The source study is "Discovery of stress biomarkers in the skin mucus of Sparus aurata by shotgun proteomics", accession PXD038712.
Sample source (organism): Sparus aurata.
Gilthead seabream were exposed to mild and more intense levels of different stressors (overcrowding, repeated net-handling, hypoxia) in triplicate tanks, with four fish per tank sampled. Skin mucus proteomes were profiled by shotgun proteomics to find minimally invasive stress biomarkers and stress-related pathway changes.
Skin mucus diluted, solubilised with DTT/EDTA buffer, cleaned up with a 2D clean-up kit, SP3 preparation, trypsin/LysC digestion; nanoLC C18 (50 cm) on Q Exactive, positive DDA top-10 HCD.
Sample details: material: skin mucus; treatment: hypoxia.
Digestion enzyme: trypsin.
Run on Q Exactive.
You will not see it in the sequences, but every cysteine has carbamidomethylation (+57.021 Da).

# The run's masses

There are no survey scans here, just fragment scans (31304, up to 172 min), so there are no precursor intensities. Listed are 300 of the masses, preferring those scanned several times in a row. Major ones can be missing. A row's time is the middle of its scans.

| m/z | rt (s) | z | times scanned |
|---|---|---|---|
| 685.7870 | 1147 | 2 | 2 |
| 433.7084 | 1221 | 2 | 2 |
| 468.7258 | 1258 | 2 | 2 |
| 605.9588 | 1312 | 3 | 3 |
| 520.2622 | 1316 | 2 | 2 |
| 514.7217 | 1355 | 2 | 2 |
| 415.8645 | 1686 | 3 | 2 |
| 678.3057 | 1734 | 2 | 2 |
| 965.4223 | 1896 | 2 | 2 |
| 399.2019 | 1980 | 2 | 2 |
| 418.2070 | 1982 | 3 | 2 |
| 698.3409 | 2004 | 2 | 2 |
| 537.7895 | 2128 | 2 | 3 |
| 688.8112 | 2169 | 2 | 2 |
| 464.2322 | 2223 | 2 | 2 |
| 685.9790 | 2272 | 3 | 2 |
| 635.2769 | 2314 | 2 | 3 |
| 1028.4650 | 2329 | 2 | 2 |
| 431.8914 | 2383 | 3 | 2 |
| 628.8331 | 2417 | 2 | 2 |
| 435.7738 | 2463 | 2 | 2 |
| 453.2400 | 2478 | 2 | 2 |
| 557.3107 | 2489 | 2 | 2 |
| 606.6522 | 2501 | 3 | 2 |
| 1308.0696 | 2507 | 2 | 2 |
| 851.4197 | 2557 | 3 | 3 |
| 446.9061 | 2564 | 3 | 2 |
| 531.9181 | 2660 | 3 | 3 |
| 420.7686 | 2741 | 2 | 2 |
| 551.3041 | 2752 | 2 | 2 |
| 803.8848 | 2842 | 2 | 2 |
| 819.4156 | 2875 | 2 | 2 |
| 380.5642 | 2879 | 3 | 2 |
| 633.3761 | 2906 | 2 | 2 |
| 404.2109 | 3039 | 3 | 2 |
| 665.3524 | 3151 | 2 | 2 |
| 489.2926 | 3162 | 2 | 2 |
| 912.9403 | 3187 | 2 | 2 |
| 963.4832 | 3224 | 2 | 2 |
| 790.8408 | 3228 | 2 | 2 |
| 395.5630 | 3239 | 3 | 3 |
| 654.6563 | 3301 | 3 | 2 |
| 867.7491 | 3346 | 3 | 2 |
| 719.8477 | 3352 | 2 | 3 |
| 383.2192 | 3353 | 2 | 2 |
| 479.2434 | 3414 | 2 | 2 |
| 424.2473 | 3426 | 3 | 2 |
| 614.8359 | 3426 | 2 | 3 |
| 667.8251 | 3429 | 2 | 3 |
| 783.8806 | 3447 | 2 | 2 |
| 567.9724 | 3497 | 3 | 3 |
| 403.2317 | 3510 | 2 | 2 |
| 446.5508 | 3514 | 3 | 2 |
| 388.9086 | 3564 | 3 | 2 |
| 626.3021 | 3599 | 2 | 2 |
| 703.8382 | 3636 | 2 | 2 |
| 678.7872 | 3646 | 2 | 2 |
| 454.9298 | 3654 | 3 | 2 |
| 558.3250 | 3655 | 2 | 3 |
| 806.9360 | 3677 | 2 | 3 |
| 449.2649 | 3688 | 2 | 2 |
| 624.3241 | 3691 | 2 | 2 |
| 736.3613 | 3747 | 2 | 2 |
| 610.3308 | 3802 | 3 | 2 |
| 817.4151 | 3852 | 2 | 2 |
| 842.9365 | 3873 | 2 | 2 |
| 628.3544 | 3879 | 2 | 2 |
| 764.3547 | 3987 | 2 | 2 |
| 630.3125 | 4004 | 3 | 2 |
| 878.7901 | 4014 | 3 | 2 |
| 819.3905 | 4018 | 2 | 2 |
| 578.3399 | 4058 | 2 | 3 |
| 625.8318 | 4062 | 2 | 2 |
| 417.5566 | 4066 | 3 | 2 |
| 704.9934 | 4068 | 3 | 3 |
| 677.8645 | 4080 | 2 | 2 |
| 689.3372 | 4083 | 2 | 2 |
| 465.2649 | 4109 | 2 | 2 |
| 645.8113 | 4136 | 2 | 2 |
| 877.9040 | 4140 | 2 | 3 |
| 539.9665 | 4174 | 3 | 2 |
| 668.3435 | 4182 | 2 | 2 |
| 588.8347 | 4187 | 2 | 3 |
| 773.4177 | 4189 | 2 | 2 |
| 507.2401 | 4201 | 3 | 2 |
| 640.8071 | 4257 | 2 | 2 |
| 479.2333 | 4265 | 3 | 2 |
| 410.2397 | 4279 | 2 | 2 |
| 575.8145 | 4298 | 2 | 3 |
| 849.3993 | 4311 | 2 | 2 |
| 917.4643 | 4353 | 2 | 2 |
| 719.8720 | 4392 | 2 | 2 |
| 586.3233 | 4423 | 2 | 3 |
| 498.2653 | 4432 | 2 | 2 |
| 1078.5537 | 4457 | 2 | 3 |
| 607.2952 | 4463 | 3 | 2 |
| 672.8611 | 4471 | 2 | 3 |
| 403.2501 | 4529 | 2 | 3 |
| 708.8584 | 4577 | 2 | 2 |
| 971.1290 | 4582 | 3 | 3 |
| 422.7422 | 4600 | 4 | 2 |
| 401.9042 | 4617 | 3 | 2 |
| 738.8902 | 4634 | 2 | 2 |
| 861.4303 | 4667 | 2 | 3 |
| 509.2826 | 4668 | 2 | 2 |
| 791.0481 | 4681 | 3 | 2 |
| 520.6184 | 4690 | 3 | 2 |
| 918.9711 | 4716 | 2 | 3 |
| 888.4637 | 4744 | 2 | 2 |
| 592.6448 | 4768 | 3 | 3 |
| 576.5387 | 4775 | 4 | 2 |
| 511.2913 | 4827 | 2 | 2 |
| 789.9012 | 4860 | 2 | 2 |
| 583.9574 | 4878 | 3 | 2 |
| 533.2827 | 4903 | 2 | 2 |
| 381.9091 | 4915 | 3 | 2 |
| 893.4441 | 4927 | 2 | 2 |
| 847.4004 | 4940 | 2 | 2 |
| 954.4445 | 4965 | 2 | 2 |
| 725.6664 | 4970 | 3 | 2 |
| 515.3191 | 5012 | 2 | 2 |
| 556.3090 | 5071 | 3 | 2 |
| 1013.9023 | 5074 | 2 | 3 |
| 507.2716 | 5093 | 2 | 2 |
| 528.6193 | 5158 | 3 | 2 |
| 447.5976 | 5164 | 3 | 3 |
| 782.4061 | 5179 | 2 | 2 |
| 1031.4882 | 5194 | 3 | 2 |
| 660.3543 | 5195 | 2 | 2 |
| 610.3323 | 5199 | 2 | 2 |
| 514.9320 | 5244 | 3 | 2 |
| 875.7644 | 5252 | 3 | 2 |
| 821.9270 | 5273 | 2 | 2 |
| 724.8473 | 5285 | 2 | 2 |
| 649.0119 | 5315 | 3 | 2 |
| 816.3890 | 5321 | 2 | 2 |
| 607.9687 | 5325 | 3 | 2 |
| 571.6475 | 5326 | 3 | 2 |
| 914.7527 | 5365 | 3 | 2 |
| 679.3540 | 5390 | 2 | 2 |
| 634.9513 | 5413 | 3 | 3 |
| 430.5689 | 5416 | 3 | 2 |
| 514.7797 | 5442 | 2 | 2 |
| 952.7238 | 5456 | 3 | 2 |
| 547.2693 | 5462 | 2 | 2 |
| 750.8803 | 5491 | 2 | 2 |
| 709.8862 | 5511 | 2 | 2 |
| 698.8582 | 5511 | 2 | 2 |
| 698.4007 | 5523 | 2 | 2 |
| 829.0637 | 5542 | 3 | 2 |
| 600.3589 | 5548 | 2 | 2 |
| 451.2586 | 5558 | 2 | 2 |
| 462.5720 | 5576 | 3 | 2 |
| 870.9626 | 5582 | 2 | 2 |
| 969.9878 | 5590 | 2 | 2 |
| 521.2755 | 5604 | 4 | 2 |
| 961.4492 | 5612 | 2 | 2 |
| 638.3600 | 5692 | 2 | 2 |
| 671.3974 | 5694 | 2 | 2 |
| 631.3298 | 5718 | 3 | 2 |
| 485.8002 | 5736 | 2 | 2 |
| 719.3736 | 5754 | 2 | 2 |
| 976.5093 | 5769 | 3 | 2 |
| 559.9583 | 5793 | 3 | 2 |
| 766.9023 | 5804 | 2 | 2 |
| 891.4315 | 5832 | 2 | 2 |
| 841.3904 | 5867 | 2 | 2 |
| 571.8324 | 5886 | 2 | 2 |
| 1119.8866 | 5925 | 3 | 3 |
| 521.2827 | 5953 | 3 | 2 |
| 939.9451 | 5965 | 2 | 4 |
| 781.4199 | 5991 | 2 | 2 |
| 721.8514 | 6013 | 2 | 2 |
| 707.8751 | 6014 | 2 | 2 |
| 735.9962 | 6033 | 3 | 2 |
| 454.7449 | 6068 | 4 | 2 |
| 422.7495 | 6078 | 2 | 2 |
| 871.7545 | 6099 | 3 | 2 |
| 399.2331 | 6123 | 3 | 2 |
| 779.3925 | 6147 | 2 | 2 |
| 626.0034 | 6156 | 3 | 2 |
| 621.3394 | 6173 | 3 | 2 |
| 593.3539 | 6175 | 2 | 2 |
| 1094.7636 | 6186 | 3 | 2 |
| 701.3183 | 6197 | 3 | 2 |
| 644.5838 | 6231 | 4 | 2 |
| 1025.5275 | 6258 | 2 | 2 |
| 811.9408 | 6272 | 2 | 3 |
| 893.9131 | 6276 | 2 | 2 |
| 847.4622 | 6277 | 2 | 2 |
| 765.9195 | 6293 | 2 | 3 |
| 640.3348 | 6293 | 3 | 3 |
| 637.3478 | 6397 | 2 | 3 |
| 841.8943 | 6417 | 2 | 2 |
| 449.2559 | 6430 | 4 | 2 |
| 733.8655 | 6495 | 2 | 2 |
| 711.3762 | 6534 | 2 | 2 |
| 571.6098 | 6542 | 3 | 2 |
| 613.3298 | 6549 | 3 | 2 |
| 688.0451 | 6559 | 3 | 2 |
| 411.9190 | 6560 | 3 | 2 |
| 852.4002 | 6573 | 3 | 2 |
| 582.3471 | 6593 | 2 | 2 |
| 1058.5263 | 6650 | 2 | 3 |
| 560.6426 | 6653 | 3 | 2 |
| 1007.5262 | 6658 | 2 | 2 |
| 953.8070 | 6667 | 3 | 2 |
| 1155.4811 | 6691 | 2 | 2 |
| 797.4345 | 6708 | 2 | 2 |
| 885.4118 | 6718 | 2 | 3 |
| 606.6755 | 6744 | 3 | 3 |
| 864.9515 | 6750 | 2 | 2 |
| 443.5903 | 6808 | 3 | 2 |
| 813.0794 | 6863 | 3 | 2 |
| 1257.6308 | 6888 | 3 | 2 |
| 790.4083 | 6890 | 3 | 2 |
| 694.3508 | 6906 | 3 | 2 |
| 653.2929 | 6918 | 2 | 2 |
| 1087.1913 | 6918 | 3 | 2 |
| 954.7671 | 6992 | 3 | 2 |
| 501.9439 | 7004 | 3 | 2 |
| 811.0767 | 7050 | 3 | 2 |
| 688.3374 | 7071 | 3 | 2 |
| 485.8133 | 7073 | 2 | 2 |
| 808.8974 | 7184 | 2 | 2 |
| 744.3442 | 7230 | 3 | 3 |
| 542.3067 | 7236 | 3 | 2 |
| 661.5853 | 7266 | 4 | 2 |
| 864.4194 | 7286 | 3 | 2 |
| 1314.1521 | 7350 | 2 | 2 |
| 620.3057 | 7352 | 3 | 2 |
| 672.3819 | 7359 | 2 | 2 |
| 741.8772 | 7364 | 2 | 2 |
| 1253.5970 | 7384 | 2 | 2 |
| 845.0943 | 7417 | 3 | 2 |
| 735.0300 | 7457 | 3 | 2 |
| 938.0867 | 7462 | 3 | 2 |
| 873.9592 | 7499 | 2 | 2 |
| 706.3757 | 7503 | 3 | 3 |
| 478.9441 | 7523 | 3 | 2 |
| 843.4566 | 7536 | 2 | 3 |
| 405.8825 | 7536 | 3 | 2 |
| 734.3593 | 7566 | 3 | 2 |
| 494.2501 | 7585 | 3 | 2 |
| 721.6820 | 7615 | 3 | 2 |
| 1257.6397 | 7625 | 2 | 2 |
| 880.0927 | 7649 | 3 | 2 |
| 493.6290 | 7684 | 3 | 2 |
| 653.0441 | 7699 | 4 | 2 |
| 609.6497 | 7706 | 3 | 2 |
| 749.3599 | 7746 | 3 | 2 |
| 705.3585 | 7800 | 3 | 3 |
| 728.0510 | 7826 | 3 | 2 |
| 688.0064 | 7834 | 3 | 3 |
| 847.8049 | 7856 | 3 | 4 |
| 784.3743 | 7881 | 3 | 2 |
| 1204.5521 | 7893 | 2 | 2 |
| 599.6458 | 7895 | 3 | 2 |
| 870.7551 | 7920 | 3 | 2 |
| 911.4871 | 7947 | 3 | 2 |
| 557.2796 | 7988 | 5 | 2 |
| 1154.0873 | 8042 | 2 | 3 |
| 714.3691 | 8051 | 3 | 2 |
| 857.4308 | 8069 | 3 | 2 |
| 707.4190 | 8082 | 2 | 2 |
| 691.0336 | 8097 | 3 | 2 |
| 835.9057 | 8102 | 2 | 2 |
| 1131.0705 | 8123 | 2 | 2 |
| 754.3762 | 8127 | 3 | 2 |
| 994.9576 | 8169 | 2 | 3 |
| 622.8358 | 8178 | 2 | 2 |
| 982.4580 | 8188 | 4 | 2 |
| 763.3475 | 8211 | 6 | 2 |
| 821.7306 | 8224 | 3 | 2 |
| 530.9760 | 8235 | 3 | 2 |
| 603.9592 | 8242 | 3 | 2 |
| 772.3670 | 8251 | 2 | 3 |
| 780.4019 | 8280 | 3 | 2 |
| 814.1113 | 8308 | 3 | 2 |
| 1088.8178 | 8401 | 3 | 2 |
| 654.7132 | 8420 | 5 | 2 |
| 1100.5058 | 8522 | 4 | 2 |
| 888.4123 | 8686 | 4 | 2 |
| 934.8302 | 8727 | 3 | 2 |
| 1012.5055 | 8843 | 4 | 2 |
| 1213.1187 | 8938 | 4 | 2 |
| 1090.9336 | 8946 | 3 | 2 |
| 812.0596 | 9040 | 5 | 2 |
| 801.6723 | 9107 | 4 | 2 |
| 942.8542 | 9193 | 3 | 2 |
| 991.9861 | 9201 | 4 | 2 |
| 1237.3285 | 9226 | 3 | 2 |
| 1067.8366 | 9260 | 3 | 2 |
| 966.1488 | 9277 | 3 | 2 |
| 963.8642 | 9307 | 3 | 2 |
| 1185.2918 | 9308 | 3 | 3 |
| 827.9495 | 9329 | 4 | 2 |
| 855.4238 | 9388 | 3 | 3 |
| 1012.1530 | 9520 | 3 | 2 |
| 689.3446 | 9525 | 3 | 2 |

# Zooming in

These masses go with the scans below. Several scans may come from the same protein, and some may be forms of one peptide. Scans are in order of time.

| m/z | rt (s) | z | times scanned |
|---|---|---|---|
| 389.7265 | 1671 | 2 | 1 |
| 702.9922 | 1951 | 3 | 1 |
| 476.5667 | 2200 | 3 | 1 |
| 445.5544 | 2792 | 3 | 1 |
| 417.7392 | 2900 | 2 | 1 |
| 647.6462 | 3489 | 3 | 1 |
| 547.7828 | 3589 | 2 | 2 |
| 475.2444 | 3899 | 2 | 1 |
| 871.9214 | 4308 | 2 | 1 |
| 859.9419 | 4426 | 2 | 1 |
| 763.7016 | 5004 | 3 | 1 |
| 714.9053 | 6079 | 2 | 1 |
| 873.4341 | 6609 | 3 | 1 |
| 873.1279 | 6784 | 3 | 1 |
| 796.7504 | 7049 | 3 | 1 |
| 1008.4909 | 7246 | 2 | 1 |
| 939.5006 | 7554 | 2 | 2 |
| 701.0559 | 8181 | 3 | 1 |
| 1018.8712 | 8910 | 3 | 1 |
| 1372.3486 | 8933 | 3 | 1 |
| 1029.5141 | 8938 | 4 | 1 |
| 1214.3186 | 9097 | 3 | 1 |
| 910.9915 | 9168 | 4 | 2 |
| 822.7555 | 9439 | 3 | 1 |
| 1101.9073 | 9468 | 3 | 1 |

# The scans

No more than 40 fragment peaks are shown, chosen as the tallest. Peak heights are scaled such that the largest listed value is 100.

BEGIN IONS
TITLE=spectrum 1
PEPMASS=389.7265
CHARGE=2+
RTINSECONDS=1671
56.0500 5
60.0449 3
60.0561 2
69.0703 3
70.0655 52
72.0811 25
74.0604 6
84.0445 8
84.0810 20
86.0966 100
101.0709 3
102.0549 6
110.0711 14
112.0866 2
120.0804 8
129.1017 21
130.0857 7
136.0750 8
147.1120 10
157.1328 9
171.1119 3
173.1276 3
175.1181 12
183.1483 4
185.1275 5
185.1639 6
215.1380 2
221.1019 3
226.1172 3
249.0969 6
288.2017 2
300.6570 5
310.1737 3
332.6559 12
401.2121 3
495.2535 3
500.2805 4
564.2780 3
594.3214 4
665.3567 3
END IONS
Interpreted peaks: 147.1120 (y1 +K), 310.1737 (y2 +Y), 495.2535 (y4 +AN), 594.3214 (y5 +V), 665.3567 (y6 +A), 185.1275 (b2 +LA), 129.1017 (y1-H2O), 130.0857 (y1-NH3), 157.1328 (a2), 171.1119 (AV internal), 72.0811 (V immonium), 84.0810 (K-NH3 immonium), 86.0966 (L/I immonium), 136.0750 (Y immonium)
Possible peptides: {"LAVANYK": "almost certain, 99%"}

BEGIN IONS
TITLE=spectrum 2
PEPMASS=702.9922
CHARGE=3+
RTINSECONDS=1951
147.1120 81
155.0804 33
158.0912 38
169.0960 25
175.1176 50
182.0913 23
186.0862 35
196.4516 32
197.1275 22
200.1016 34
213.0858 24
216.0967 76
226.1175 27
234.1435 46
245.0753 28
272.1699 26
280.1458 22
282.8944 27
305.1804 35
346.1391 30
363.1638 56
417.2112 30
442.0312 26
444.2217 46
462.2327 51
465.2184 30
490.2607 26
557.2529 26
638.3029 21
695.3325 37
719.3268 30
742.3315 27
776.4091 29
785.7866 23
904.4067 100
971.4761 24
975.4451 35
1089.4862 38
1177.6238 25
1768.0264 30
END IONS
Interpreted peaks: 147.1120 (y1 +K), 234.1435 (y2 +S), 305.1804 (y3 +A), 490.2607 (y5 +NA), 719.3268 (y7 +ND), 904.4067 (y9 +GQ), 975.4451 (y10 +A), 1089.4862 (y11 +N), 200.1016 (b2 +QA), 363.1638 (b3 +Y), 462.2327 (b4 +V), 182.0913 (b2-H2O), 346.1391 (b3-NH3), 444.2217 (b4-H2O), 158.0912 (AN-CO internal), 169.0960 (PA internal), 186.0862 (AN internal), 197.1275 (VP internal), 557.2529 (PASTEA internal)
Possible peptides: {"QAYVPASTEANAGQNDNAASK": "almost certain, 99%"}

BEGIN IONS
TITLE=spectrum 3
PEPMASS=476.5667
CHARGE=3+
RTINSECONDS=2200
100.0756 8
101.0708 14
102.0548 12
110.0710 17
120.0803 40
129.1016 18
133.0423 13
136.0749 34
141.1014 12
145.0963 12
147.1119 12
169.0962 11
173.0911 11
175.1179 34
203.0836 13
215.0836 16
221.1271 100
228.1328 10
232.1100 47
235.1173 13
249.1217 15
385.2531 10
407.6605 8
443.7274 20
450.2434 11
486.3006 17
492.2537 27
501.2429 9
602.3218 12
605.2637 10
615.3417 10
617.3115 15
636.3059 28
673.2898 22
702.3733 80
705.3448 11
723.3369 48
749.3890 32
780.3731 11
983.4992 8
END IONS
Interpreted peaks: 175.1179 (y1 +R), 602.3218 (y5), 749.3890 (y6 +F), 443.7274 (y7++ +H), 983.4992 (y8 +P), 492.2537 (y8++), 133.0423 (a1), 232.1100 (a2), 101.0708 (Q immonium), 102.0548 (E immonium), 110.0710 (H immonium), 120.0803 (F immonium)
Possible peptides: {"CVANPHFQVAER": "highly likely, 90%"}
Another precursor seems to contribute: TFSETPIR, 2+, precursor 475.75. Ions: 249.1217 (b2), 385.2531 (y3), 486.3006 (y4), 615.3417 (y5), 702.3733 (y6)

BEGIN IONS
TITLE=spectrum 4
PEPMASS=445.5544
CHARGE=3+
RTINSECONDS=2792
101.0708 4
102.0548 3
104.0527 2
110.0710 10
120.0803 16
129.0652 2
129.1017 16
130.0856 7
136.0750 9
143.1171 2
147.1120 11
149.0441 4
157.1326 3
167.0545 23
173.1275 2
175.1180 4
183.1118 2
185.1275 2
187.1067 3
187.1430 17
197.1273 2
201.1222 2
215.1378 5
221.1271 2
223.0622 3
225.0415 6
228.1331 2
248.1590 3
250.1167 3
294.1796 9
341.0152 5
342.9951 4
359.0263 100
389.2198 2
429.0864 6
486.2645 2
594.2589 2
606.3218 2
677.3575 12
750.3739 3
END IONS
Interpreted peaks: 147.1120 (y1 +K), 294.1796 (y2 +F), 750.3739 (y6), 228.1331 (b2 +IN), 129.1017 (y1-H2O), 130.0856 (y1-NH3), 110.0710 (H immonium), 120.0803 (F immonium), 136.0750 (Y immonium)
Possible peptides: {"INYGHNINDFK": "highly likely, 90%"}

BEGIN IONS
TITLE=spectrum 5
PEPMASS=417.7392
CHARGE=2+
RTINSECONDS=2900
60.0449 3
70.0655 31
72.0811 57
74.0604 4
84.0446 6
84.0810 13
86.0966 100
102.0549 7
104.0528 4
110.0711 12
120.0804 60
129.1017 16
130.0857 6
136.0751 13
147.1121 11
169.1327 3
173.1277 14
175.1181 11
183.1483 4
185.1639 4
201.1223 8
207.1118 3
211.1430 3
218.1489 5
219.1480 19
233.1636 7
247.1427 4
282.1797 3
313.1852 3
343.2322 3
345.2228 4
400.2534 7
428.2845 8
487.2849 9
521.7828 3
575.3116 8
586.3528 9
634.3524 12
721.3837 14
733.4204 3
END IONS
Interpreted peaks: 147.1121 (y1 +K), 343.2322 (y3 +PV), 400.2534 (y4 +G), 487.2849 (y5 +S), 634.3524 (y6 +F), 721.3837 (y7 +S), 201.1223 (b2 +LS), 129.1017 (y1-H2O), 130.0857 (y1-NH3), 173.1277 (a2), 60.0449 (S immonium), 70.0655 (P immonium), 72.0811 (V immonium), 84.0810 (K-NH3 immonium), 86.0966 (L/I immonium), 120.0804 (F immonium)
Possible peptides: {"LSFSGPVK": "almost certain, 99%"}

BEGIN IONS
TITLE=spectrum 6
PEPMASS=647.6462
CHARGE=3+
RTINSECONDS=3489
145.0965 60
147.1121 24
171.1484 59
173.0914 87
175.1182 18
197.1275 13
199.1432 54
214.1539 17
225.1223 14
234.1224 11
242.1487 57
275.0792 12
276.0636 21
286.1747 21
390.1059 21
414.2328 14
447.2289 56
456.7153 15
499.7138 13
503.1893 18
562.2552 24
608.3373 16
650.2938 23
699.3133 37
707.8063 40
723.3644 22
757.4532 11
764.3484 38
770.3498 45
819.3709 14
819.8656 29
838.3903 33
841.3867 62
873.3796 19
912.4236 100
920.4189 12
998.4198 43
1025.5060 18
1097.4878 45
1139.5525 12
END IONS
Interpreted peaks: 175.1182 (y1 +R), 447.2289 (y4 +GTN), 562.2552 (y5 +D), 699.3133 (y6 +H), 770.3498 (y7 +A), 841.3867 (y8 +A), 912.4236 (y9 +A), 456.7153 (y9++), 1025.5060 (y10 +I), 1139.5525 (y11 +N), 650.2938 (y12++ +C), 707.8063 (y13++ +D), 764.3484 (y14++ +I), 173.0914 (b2 +TA), 286.1747 (b3 +L), 414.2328 (b4 +Q), 819.3709 (y15-H2O++), 819.8656 (y15-NH3++), 145.0965 (a2), 214.1539 (LQ-CO internal), 242.1487 (LQ internal), 275.0792 (CN internal), 276.0636 (DC internal), 390.1059 (DCN internal), 503.1893 (IDCN internal)
Possible peptides: {"TALQIDCNIAAAHDGTNR": "almost certain, 99%"}

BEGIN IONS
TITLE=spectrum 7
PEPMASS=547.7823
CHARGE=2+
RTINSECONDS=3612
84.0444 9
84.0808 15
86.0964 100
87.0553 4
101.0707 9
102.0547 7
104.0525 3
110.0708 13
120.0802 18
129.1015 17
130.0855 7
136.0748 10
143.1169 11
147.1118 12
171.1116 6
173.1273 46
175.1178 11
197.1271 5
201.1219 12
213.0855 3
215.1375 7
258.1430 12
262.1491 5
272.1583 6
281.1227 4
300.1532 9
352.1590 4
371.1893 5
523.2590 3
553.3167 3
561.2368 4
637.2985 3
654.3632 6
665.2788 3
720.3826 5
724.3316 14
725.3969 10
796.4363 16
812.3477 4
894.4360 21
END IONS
Interpreted peaks: 175.1178 (y1 +R), 262.1491 (y2 +S), 523.2590 (y4 +FN), 637.2985 (y5 +N), 724.3316 (y6 +S), 894.4360 (y8 +GL), 201.1219 (b2 +SI), 258.1430 (b3 +G), 173.1273 (a2), 143.1169 (IG-CO internal), 171.1116 (IG internal), 86.0964 (L/I immonium), 87.0553 (N immonium), 120.0802 (F immonium)
Possible peptides: {"SIGLSNFNSR": "almost certain, 99%"}

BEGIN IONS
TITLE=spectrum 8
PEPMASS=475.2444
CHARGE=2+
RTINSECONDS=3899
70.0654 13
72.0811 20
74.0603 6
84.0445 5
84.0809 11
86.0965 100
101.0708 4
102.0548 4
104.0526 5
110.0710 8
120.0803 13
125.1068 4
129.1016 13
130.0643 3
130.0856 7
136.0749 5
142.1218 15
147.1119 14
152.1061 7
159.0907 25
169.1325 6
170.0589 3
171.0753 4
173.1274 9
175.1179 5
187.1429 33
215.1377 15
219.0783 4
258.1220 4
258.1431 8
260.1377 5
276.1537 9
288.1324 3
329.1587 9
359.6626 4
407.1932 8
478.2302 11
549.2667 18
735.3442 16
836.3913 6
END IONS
Interpreted peaks: 147.1119 (y1 +K), 276.1537 (y2 +E), 407.1932 (y3 +M), 478.2302 (y4 +A), 549.2667 (y5 +A), 735.3442 (y6 +W), 836.3913 (y7 +T), 215.1377 (b2 +LT), 129.1016 (y1-H2O), 130.0856 (y1-NH3), 258.1431 (y2-H2O), 359.6626 (y6-NH3++), 187.1429 (a2), 258.1220 (WA internal), 260.1377 (TW-CO internal), 288.1324 (TW internal), 329.1587 (WAA internal), 74.0603 (T immonium), 84.0445 (E-H2O immonium), 84.0809 (K-NH3 immonium), 86.0965 (L/I immonium), 102.0548 (E immonium), 104.0526 (M immonium), 159.0907 (W immonium)
Possible peptides: {"LTWAAMEK": "almost certain, 99%"}

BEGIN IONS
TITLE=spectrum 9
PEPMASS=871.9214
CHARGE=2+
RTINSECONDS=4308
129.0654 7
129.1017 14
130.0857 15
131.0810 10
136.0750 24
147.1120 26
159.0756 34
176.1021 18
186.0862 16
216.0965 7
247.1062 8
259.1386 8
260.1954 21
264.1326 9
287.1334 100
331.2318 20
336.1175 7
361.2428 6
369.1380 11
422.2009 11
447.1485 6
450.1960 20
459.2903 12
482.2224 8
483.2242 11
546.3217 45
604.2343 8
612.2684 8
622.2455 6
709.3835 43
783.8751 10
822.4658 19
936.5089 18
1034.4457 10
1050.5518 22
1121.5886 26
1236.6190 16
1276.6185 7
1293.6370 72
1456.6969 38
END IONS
Interpreted peaks: 147.1120 (y1 +K), 260.1954 (y2 +I), 331.2318 (y3 +A), 459.2903 (y4 +Q), 546.3217 (y5 +S), 709.3835 (y6 +Y), 822.4658 (y7 +L), 936.5089 (y8 +N), 1050.5518 (y9 +N), 1121.5886 (y10 +A), 1236.6190 (y11 +D), 1293.6370 (y12 +G), 1456.6969 (y13 +Y), 159.0756 (b2 +TG), 287.1334 (b3 +Q), 450.1960 (b4 +Y), 622.2455 (b6 +GD), 1034.4457 (b10), 129.1017 (y1-H2O), 130.0857 (y1-NH3), 1276.6185 (y12-NH3), 783.8751 (y14-H2O++), 604.2343 (b6-H2O), 131.0810 (a2), 259.1386 (a3), 422.2009 (a4), 186.0862 (GQ internal), 216.0965 (SQ internal), 336.1175 (YGD internal), 136.0750 (Y immonium)
Possible peptides: {"TGQYGDANNLYSQAIK": "almost certain, 99%"}

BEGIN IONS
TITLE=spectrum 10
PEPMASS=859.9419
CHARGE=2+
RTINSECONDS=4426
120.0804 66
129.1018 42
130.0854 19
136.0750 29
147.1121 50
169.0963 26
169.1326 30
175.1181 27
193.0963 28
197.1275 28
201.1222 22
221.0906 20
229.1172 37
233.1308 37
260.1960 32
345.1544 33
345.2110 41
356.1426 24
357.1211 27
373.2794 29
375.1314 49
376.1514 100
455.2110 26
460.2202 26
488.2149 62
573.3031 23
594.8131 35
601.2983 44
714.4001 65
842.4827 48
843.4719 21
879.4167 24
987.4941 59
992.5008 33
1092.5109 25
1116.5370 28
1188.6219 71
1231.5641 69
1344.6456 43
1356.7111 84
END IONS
Interpreted peaks: 147.1121 (y1 +K), 345.2110 (y3 +PT), 879.4167 (y7), 992.5008 (y8 +I), 1188.6219 (y10 +PV), 594.8131 (y10++), 1356.7111 (y12 +PA), 460.2202 (b4), 129.1018 (y1-H2O), 130.0854 (y1-NH3), 345.1544 (b3-H2O), 120.0804 (F immonium), 136.0750 (Y immonium)
Possible peptides: {"FSQPAPVINYEQPTK": "almost certain, 99%"}
Another precursor seems to contribute: VEM(ox)IDEGSEPEEVIK, 2+, precursor 860.41. Ions: 229.1172 (b2), 260.1960 (y2), 376.1514 (b3), 714.4001 (y6), 987.4941 (y9), 1116.5370 (y10), 1231.5641 (y11), 1344.6456 (y12)

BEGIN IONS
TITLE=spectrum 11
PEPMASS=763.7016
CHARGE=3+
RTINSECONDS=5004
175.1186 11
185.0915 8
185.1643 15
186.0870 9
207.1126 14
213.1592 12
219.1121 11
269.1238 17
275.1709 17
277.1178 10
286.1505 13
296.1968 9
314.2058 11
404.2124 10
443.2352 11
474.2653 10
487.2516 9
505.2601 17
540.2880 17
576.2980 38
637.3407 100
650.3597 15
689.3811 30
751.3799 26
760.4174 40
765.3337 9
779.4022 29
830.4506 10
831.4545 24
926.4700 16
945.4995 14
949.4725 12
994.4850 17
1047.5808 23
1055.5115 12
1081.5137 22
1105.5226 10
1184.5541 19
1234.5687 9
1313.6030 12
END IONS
Interpreted peaks: 275.1709 (y3 +GAK), 404.2124 (y4 +E), 505.2601 (y5 +T), 576.2980 (y6 +A), 689.3811 (y7 +I), 760.4174 (y8 +A), 831.4545 (y9 +A), 945.4995 (y10 +N), 1105.5226 (y11 +C), 1234.5687 (y12 +E), 286.1505 (b2 +ER), 650.3597 (b6), 779.4022 (b7 +E), 926.4700 (b8 +F), 1055.5115 (b9 +E), 1184.5541 (b10 +E), 765.3337 (b13++ +CNA), 487.2516 (y5-H2O), 269.1238 (b2-NH3), 186.0870 (NA internal), 277.1178 (EF internal)
Possible peptides: {"ERPGPIEFEECNAAIATEGAK": "almost certain, 99%"}

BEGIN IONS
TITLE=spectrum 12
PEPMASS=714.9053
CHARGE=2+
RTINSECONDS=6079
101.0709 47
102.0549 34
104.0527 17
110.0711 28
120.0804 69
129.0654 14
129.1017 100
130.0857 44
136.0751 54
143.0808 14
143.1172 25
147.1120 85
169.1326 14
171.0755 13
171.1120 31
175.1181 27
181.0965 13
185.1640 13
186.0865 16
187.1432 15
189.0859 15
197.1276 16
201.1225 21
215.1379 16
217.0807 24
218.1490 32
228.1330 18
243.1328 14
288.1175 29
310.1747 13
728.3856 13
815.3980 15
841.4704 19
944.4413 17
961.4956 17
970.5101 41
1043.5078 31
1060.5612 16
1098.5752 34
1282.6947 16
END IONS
Interpreted peaks: 147.1120 (y1 +K), 218.1490 (y2 +A), 1060.5612 (y9), 728.3856 (b6), 841.4704 (b7 +L), 970.5101 (b8 +E), 1098.5752 (b9 +Q), 1282.6947 (b11 +LA), 129.1017 (y1-H2O), 130.0857 (y1-NH3), 201.1225 (y2-NH3), 1043.5078 (y9-NH3), 101.0709 (Q immonium), 102.0549 (E immonium)
Possible peptides: {"VRLEETLEQLAK": "almost certain, 99%"}

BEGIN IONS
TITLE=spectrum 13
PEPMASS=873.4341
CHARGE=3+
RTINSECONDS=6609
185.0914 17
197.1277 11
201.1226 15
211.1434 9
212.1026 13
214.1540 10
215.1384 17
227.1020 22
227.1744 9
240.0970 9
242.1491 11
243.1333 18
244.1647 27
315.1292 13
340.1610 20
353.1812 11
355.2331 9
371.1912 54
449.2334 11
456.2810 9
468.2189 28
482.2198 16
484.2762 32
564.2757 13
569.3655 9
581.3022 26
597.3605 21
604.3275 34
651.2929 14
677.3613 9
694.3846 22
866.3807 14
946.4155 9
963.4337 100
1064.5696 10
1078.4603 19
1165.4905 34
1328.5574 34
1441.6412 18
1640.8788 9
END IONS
Interpreted peaks: 449.2334 (y4), 651.2929 (y6 +SD), 866.3807 (y8 +SQ), 963.4337 (y9 +P), 482.2198 (y9++), 1078.4603 (y10 +D), 1165.4905 (y11 +S), 1328.5574 (y12 +Y), 1441.6412 (y13 +L), 243.1333 (b2 +LE), 371.1912 (b3 +Q), 484.2762 (b4 +I), 597.3605 (b5 +L), 1064.5696 (b9), 946.4155 (y9-NH3), 353.1812 (b3-H2O), 215.1384 (a2), 456.2810 (a4), 569.3655 (a5), 185.0914 (PS internal), 211.1434 (LP internal), 212.1026 (PN internal), 214.1540 (QI-CO internal), 227.1744 (IL internal), 242.1491 (QI internal), 340.1610 (PNQ internal), 355.2331 (QIL internal), 468.2189 (PNQQ internal), 581.3022 (PNQQL internal), 694.3846 (PNQQLL internal)
Possible peptides: {"LEQILPNQQLLYSDPSQSDSNTK": "almost certain, 99%"}

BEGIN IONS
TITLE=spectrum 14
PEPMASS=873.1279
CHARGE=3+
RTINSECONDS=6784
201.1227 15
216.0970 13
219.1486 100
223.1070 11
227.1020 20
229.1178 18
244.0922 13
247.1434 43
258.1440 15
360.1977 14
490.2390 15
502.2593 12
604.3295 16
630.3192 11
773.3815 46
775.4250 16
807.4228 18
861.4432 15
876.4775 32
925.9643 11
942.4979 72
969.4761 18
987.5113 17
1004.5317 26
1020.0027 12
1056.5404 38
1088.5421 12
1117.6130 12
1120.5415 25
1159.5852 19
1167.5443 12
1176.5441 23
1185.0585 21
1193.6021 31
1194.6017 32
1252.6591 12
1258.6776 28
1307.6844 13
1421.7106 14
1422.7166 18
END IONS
Interpreted peaks: 775.4250 (y7), 876.4775 (y8 +T), 1004.5317 (y9 +Q), 1117.6130 (y10 +I), 1194.6017 (y22++), 1088.5421 (b10), 1159.5852 (b11 +A), 807.4228 (b15++), 258.1440 (y2-NH3), 987.5113 (y9-NH3)
Possible peptides: {"TKEEVASTLEAVQNIQTTSQALQK": "highly likely, 90%"}
Another precursor seems to contribute: FVESNTSEWLDIHNPATNEVVGR, 3+, precursor 872.09. Ions: 247.1434 (b2), 942.4979 (y9), 1056.5404 (y10), 1193.6021 (y11), 1421.7106 (y13)

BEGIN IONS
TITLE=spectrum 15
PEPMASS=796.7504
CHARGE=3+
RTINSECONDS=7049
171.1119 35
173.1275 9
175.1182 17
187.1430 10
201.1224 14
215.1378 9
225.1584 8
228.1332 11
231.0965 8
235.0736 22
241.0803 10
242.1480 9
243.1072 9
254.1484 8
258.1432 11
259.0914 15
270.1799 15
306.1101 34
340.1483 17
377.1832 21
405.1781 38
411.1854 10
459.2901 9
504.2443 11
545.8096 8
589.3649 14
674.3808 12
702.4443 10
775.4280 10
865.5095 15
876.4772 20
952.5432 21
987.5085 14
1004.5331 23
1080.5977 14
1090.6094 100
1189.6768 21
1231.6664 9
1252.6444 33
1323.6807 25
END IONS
Compared with scan 14, the neutral mass is about 229.13 Da lighter. Recurring here: scan 14's y7, y8 and y9.
Interpreted peaks: 459.2901 (y4), 674.3808 (y6 +SQ), 775.4280 (y7 +T), 876.4772 (y8 +T), 1004.5331 (y9 +Q), 1231.6664 (y11 +NI), 259.0914 (b2 +EE), 258.1432 (y2-NH3), 987.5085 (y9-NH3), 241.0803 (b2-H2O), 340.1483 (b3-H2O), 411.1854 (b4-H2O), 231.0965 (a2)
Possible peptides: {"EEVASTLEAVQNIQTTSQALQK": "highly likely, 90%"}
Another precursor seems to contribute: SM(ox)AVVPPISLSTTFK, 2+, precursor 797.43. Ions: 235.0736 (b2), 306.1101 (b3), 405.1781 (b4), 504.2443 (b5), 1090.6094 (y10), 1189.6768 (y11)

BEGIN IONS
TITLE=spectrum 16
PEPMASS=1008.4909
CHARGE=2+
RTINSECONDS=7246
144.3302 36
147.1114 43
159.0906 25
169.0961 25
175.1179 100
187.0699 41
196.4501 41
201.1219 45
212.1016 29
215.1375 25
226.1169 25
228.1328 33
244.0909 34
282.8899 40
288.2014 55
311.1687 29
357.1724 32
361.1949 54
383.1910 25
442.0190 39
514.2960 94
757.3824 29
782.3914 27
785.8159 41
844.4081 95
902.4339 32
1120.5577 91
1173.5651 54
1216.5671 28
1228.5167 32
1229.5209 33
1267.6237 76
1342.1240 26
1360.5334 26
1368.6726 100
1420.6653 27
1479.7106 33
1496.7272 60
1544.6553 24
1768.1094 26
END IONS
Interpreted peaks: 175.1179 (y1 +R), 288.2014 (y2 +I), 514.2960 (y4 +PE), 757.3824 (y6 +NE), 844.4081 (y7 +S), 1120.5577 (y9 +LY), 1267.6237 (y10 +F), 1368.6726 (y11 +T), 1496.7272 (y12 +Q), 187.0699 (b2 +GE), 357.1724 (b4 +IG), 1479.7106 (y12-NH3), 244.0909 (NE internal)
Possible peptides: {"GEIGYQTFLYSNEPEIR": "almost certain, 99%"}

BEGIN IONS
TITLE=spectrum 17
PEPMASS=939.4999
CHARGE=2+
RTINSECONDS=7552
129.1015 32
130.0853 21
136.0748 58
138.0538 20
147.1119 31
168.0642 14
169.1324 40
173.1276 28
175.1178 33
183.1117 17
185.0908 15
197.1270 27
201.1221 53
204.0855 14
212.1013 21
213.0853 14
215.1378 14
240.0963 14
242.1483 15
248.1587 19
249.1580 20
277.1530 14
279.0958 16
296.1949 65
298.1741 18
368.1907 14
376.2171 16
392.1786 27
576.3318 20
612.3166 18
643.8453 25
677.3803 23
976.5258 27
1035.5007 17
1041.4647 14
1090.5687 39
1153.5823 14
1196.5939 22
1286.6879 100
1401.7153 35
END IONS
Interpreted peaks: 147.1119 (y1 +K), 248.1587 (y2 +T), 376.2171 (y3 +Q), 576.3318 (y5 +SL), 677.3803 (y6 +T), 976.5258 (y9 +GEL), 1090.5687 (y10 +N), 1286.6879 (y12 +PV), 643.8453 (y12++), 1401.7153 (y13 +D), 201.1221 (b2 +LS), 129.1015 (y1-H2O), 130.0853 (y1-NH3), 183.1117 (b2-H2O), 296.1949 (b3-H2O), 173.1276 (a2), 169.1324 (PV-CO internal), 185.0908 (DP-CO internal), 197.1270 (PV internal), 213.0853 (DP internal), 215.1378 (LT internal), 242.1483 (LQ internal), 249.1580 (LY-CO internal), 277.1530 (LY internal), 279.0958 (YD internal), 368.1907 (PVNG internal), 392.1786 (LYD internal), 136.0748 (Y immonium)
Possible peptides: {"LSLYDPVNGELTSLQTK": "almost certain, 99%"}

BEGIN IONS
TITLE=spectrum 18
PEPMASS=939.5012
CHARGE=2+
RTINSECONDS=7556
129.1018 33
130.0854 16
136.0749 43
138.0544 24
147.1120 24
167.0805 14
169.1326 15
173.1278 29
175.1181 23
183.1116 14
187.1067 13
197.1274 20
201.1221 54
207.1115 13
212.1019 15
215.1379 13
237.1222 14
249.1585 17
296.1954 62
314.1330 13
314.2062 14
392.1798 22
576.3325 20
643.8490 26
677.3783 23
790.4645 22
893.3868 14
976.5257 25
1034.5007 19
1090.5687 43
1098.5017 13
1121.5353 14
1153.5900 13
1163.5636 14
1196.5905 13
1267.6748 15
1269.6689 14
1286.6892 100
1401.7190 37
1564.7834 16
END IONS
The same precursor as scan 17 and at about the same time. Recurring here: that scan's y1, y5, y6, y9, y10, y12, y12++ and y13.
Interpreted peaks: 147.1120 (y1 +K), 576.3325 (y5), 677.3783 (y6 +T), 790.4645 (y7 +L), 976.5257 (y9 +GE), 1090.5687 (y10 +N), 1286.6892 (y12 +PV), 643.8490 (y12++), 1401.7190 (y13 +D), 1564.7834 (y14 +Y), 201.1221 (b2 +LS), 314.2062 (b3 +L), 129.1018 (y1-H2O), 130.0854 (y1-NH3), 1269.6689 (y12-NH3), 183.1116 (b2-H2O), 296.1954 (b3-H2O), 173.1278 (a2), 169.1326 (PV-CO internal), 197.1274 (PV internal), 215.1379 (LT internal), 392.1798 (LYD internal), 136.0749 (Y immonium)
Possible peptides: {"LSLYDPVNGELTSLQTK": "highly likely, 90%"}

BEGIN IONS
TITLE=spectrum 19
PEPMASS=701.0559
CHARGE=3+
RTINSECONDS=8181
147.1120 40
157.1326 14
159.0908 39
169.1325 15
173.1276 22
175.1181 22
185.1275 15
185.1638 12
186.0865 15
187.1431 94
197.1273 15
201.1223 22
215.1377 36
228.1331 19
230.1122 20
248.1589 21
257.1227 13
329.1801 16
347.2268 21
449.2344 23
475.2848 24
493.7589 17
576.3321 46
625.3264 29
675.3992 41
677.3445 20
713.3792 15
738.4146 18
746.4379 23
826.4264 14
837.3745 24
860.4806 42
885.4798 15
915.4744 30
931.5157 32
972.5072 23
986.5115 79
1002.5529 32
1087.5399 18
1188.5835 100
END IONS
Interpreted peaks: 147.1120 (y1 +K), 248.1589 (y2 +T), 347.2268 (y3 +V), 475.2848 (y4 +Q), 576.3321 (y5 +T), 675.3992 (y6 +V), 746.4379 (y7 +A), 860.4806 (y8 +N), 931.5157 (y9 +A), 1002.5529 (y10 +A), 915.4744 (b9), 986.5115 (b10 +A), 493.7589 (b10++), 826.4264 (b8-H2O), 449.2344 (b9-H2O++), 157.1326 (IA-CO internal), 173.1276 (VT-CO internal), 185.1275 (IA internal), 186.0865 (AN internal), 201.1223 (VT internal), 228.1331 (QV internal), 230.1122 (TQ internal), 257.1227 (AAN internal), 329.1801 (VTQ internal)
Possible peptides: {"SKLEDIASAALAANAVTQVTK": "almost certain, 98%"}

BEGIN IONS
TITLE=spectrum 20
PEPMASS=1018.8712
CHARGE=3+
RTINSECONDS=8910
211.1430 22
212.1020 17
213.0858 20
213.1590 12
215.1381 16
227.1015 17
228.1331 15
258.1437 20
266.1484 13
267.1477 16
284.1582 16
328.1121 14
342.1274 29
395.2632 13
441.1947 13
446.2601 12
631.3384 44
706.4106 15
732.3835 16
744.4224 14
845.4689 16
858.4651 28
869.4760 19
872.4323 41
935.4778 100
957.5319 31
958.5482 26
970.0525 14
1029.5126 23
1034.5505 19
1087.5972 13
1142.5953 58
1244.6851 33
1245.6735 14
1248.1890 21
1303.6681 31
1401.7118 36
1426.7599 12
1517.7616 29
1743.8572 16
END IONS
Interpreted peaks: 631.3384 (y6), 744.4224 (y7 +I), 858.4651 (y8 +N), 957.5319 (y9 +V), 1401.7118 (y13), 215.1381 (b2 +TI)
Possible peptides: {"TIQENLNLALNSASAIGCQVVNIGAQDLK": "about even, 60%"}

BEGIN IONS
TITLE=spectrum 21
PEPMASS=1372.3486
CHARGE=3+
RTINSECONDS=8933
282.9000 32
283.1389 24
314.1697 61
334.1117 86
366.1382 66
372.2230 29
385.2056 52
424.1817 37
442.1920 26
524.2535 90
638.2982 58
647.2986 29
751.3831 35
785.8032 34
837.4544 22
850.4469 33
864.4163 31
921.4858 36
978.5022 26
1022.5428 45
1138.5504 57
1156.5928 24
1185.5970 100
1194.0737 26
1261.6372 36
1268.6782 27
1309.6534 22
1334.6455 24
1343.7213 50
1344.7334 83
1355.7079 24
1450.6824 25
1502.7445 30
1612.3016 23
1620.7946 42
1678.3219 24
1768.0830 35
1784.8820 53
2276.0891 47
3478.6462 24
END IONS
Interpreted peaks: 524.2535 (y4), 638.2982 (y5 +N), 751.3831 (y6 +L), 850.4469 (y7 +V), 921.4858 (y8 +A), 1022.5428 (y9 +T), 1185.5970 (y10 +Y), 1355.7079 (y12 +AV), 1784.8820 (y16), 2276.0891 (y21), 1138.5504 (y21++), 1620.7946 (y30++), 1678.3219 (y31++ +D), 314.1697 (b3 +ALE), 385.2056 (b4 +A), 647.2986 (b6 +FD), 1156.5928 (b11), 1194.0737 (y22-NH3++), 1612.3016 (y30-NH3++), 283.1389 (PAN internal)
Possible peptides: {"ALEAFDLDPALWGVNVQPYSGSPANFAVYTAVLNPHDR": "highly likely, 90%"}

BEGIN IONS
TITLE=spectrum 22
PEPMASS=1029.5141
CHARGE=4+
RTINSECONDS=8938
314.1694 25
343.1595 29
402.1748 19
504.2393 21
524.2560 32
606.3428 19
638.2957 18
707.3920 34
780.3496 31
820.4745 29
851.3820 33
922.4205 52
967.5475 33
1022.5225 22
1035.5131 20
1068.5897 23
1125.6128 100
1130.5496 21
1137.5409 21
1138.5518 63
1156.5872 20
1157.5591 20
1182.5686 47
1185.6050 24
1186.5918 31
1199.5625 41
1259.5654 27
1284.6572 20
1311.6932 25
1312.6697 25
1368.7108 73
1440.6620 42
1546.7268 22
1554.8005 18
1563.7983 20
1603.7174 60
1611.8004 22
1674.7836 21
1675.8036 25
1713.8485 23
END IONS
The same neutral mass as scan 21, in a different charge state and at about the same time. The peaks in common include that scan's b3, b11, y4, y5, y9, y10 and y21++.
Interpreted peaks: 524.2560 (y4), 638.2957 (y5 +N), 1022.5225 (y9), 1185.6050 (y10 +Y), 1284.6572 (y11 +V), 1138.5518 (y21++), 314.1694 (b3 +ALE), 1156.5872 (b11), 1563.7983 (y29-NH3++), 1611.8004 (y30-H2O++)
Possible peptides: {"ALEAFDLDPALWGVNVQPYSGSPANFAVYTAVLNPHDR": "about even, 60%"}

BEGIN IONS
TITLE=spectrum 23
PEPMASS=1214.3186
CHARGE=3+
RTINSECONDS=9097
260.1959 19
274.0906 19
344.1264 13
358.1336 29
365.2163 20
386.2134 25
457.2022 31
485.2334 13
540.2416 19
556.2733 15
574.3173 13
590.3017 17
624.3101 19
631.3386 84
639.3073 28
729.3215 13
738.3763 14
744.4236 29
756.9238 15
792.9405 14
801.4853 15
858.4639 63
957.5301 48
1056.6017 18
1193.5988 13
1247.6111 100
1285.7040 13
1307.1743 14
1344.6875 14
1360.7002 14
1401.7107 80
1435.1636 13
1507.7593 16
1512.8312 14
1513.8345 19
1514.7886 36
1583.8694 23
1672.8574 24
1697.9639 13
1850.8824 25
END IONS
Interpreted peaks: 260.1959 (y2 +LK), 574.3173 (y5 +AQD), 631.3386 (y6 +G), 744.4236 (y7 +I), 858.4639 (y8 +N), 957.5301 (y9 +V), 1056.6017 (y10 +V), 1344.6875 (y12 +CQ), 1401.7107 (y13 +G), 1514.7886 (y14 +I), 1672.8574 (y16 +SA), 801.4853 (b7), 1285.7040 (b11), 1512.8312 (b13 +NL), 756.9238 (b13++), 1583.8694 (b14 +A), 485.2334 (IQEN internal), 1513.8345 (b13 M+1)
Possible peptides: {"KLTPFTIQENLNLALNSASAIGCQVVNIGAQDLK": "highly likely, 90%"}

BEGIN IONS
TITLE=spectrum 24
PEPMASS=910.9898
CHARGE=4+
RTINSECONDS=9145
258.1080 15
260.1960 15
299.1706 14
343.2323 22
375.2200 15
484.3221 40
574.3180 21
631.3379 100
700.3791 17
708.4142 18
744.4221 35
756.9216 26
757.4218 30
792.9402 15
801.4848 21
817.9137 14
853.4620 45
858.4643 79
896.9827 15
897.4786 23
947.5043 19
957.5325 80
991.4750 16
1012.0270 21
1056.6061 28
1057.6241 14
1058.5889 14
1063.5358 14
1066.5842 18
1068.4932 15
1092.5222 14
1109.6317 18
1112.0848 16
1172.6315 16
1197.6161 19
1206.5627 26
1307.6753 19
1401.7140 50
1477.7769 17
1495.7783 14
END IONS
The same neutral mass as scan 23, in a different charge state. Recurring here: scan 23's y2, y5, y6, y7, y8, y9, y10 and y13.
Interpreted peaks: 260.1960 (y2 +LK), 375.2200 (y3 +D), 574.3180 (y5 +AQ), 631.3379 (y6 +G), 744.4221 (y7 +I), 858.4643 (y8 +N), 957.5325 (y9 +V), 1056.6061 (y10 +V), 1401.7140 (y13 +GCQ), 343.2323 (b3 +KLT), 801.4848 (b7), 1058.5889 (b9 +QE), 1172.6315 (b10 +N), 700.3791 (b12++ +LN), 756.9216 (b13++ +L), 258.1080 (QE internal), 299.1706 (NLA internal), 757.4218 (b13++ M+1)
Possible peptides: {"KLTPFTIQENLNLALNSASAIGCQVVNIGAQDLK": "highly likely, 90%"}

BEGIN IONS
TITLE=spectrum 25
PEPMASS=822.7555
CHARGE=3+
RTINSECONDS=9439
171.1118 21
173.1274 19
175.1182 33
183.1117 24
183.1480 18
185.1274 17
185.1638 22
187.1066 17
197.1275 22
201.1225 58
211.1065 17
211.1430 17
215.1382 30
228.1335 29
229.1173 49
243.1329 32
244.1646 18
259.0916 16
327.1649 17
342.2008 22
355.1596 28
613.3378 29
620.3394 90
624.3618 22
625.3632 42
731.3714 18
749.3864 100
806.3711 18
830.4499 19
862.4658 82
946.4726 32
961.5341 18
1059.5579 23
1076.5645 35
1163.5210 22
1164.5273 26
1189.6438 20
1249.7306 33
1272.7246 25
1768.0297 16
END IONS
Interpreted peaks: 620.3394 (y5), 749.3864 (y6 +E), 862.4658 (y7 +I), 961.5341 (y8 +V), 1076.5645 (y9 +D), 1189.6438 (y10 +L), 830.4499 (y14++), 229.1173 (b2 +EV), 806.3711 (b7), 1163.5210 (b10 +VEE), 731.3714 (y6-H2O), 211.1065 (b2-H2O), 201.1225 (a2), 171.1118 (LG internal), 215.1382 (EI-CO internal), 243.1329 (EI internal), 259.0916 (EE internal), 327.1649 (PTQ internal), 342.2008 (ILD internal), 1164.5273 (b10 M+1)
Possible peptides: {"EVMFLGEVEEILDVIEPTQFK with an M+1 precursor": "highly likely, 90%"}

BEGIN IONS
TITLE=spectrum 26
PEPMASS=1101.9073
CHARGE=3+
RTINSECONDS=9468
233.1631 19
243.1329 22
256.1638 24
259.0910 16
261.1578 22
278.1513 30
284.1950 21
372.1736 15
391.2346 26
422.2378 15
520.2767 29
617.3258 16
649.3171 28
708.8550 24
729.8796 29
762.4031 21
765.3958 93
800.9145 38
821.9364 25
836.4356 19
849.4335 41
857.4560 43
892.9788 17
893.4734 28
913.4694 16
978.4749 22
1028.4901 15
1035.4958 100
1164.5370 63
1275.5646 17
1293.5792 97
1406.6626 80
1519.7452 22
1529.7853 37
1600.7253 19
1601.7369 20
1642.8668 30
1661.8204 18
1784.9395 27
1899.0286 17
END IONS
Interpreted peaks: 278.1513 (y2 +MK), 391.2346 (y3 +L), 520.2767 (y4 +E), 649.3171 (y5 +E), 762.4031 (y6 +L), 849.4335 (y7 +S), 978.4749 (y8 +E), 1035.4958 (y9 +G), 1164.5370 (y10 +E), 1293.5792 (y11 +E), 1406.6626 (y12 +L), 1519.7452 (y13 +L), 1661.8204 (y15 +AA), 284.1950 (b3 +IGL), 617.3258 (b6 +FAD), 729.8796 (b13++), 1529.7853 (b14 +A), 765.3958 (b14++), 1642.8668 (b15 +I), 821.9364 (b15++), 857.4560 (b16++ +A), 1784.9395 (b17 +A), 892.9788 (b17++), 1275.5646 (y11-H2O), 233.1631 (LF-CO internal), 243.1329 (IE internal), 256.1638 (AIA internal), 259.0910 (EE internal), 261.1578 (LF internal), 372.1736 (LEE internal), 893.4734 (b17++ M+1)
Possible peptides: {"IGLFADIELSRNEAIAALLEEGESLEELMK": "almost certain, 99%"}

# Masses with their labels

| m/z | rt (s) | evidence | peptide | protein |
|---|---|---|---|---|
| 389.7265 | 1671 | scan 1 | LAVANYK | KIF13B |
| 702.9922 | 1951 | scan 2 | QAYVPASTEANAGQNDNAASK | RBM5 |
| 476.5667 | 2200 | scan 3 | CVANPHFQVAER | PPP2R5A |
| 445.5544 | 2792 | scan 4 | INYGHNINDFK | GLB1 |
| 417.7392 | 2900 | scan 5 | LSFSGPVK | GLB1 |
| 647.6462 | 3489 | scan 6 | TALQIDCNIAAAHDGTNR | tomm34 |
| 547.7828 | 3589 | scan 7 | SIGLSNFNSR | AKR1A1 |
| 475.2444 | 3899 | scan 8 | LTWAAMEK | AKR1A1 |
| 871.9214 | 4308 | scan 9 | TGQYGDANNLYSQAIK | tomm34 |
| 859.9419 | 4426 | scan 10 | FSQPAPVINYEQPTK | RBM5 |
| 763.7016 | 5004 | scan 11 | ERPGPIEFEECNAAIATEGAK | FCHO2 |
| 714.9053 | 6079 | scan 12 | VRLEETLEQLAK | OSBP |
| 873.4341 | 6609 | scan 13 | LEQILPNQQLLYSDPSQSDSNTK | FCHO2 |
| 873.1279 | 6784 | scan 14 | TKEEVASTLEAVQNIQTTSQALQK | FCHO2 |
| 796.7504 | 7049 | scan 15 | EEVASTLEAVQNIQTTSQALQK | FCHO2 |
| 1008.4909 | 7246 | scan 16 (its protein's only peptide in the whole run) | GEIGYQTFLYSNEPEIR | CCDC22 (rests on one peptide) |
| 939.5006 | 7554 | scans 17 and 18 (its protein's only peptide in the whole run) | LSLYDPVNGELTSLQTK | NEDD4 (rests on one peptide) |
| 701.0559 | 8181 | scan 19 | SKLEDIASAALAANAVTQVTK | SCFD1 |
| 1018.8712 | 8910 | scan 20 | TIQENLNLALNSASAIGCQVVNIGAQDLK (uncertain) | Plastin-3 (A0A671WPF7), if the peptide is right |
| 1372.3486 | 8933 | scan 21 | ALEAFDLDPALWGVNVQPYSGSPANFAVYTAVLNPHDR | SHMT2 |
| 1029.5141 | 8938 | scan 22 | ALEAFDLDPALWGVNVQPYSGSPANFAVYTAVLNPHDR (uncertain) | SHMT2, if the peptide is right |
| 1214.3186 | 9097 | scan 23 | KLTPFTIQENLNLALNSASAIGCQVVNIGAQDLK | Plastin-3 (A0A671WPF7) |
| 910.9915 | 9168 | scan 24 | KLTPFTIQENLNLALNSASAIGCQVVNIGAQDLK | Plastin-3 (A0A671WPF7) |
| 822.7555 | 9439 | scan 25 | EVMFLGEVEEILDVIEPTQFK with an M+1 precursor | PPP2R5A |
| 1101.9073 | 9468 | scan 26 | IGLFADIELSRNEAIAALLEEGESLEELMK | Plastin-3 (A0A671WPF7) |

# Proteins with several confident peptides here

- Scans 2 and 10: 2 peptides of RNA binding motif protein 5 (RBM5, A0A671XPY2). These scans cover residues 529-549 and 752-766 of its 843 residues.
- Scans 3 and 25: 2 peptides of Serine/threonine protein phosphatase 2A regulatory subunit (PPP2R5A, A0A671VE42). These scans cover residues 315-335 and 348-359 of its 521 residues.
- Scans 4 and 5: 2 peptides of Beta-galactosidase (GLB1, A0A671UKD2). These scans cover residues 394-401 and 485-495 of its 657 residues.
- Scans 6 and 9: 2 peptides of Translocase of outer mitochondrial membrane 34 (tomm34, A0A671URR4). These scans cover residues 23-38 and 117-134 of its 316 residues.
- Scans 7 and 8: 2 peptides of alcohol dehydrogenase (NADP(+)) (AKR1A1, A0A671UXD9). These scans cover residues 176-183 and 192-201 of its 359 residues.
- Scans 11, 13, 14 and 15: 4 peptides of F-BAR domain only protein 2 (FCHO2, A0A671W642). These scans cover residues 115-138, 263-283 and 785-807 of its 991 residues.
- Scans 23, 24 and 26: 2 peptides of Plastin-3 (LOC115568982, A0A671WPF7). These scans cover residues 165-198 and 215-244 of its 612 residues. Scan 20 may belong here too.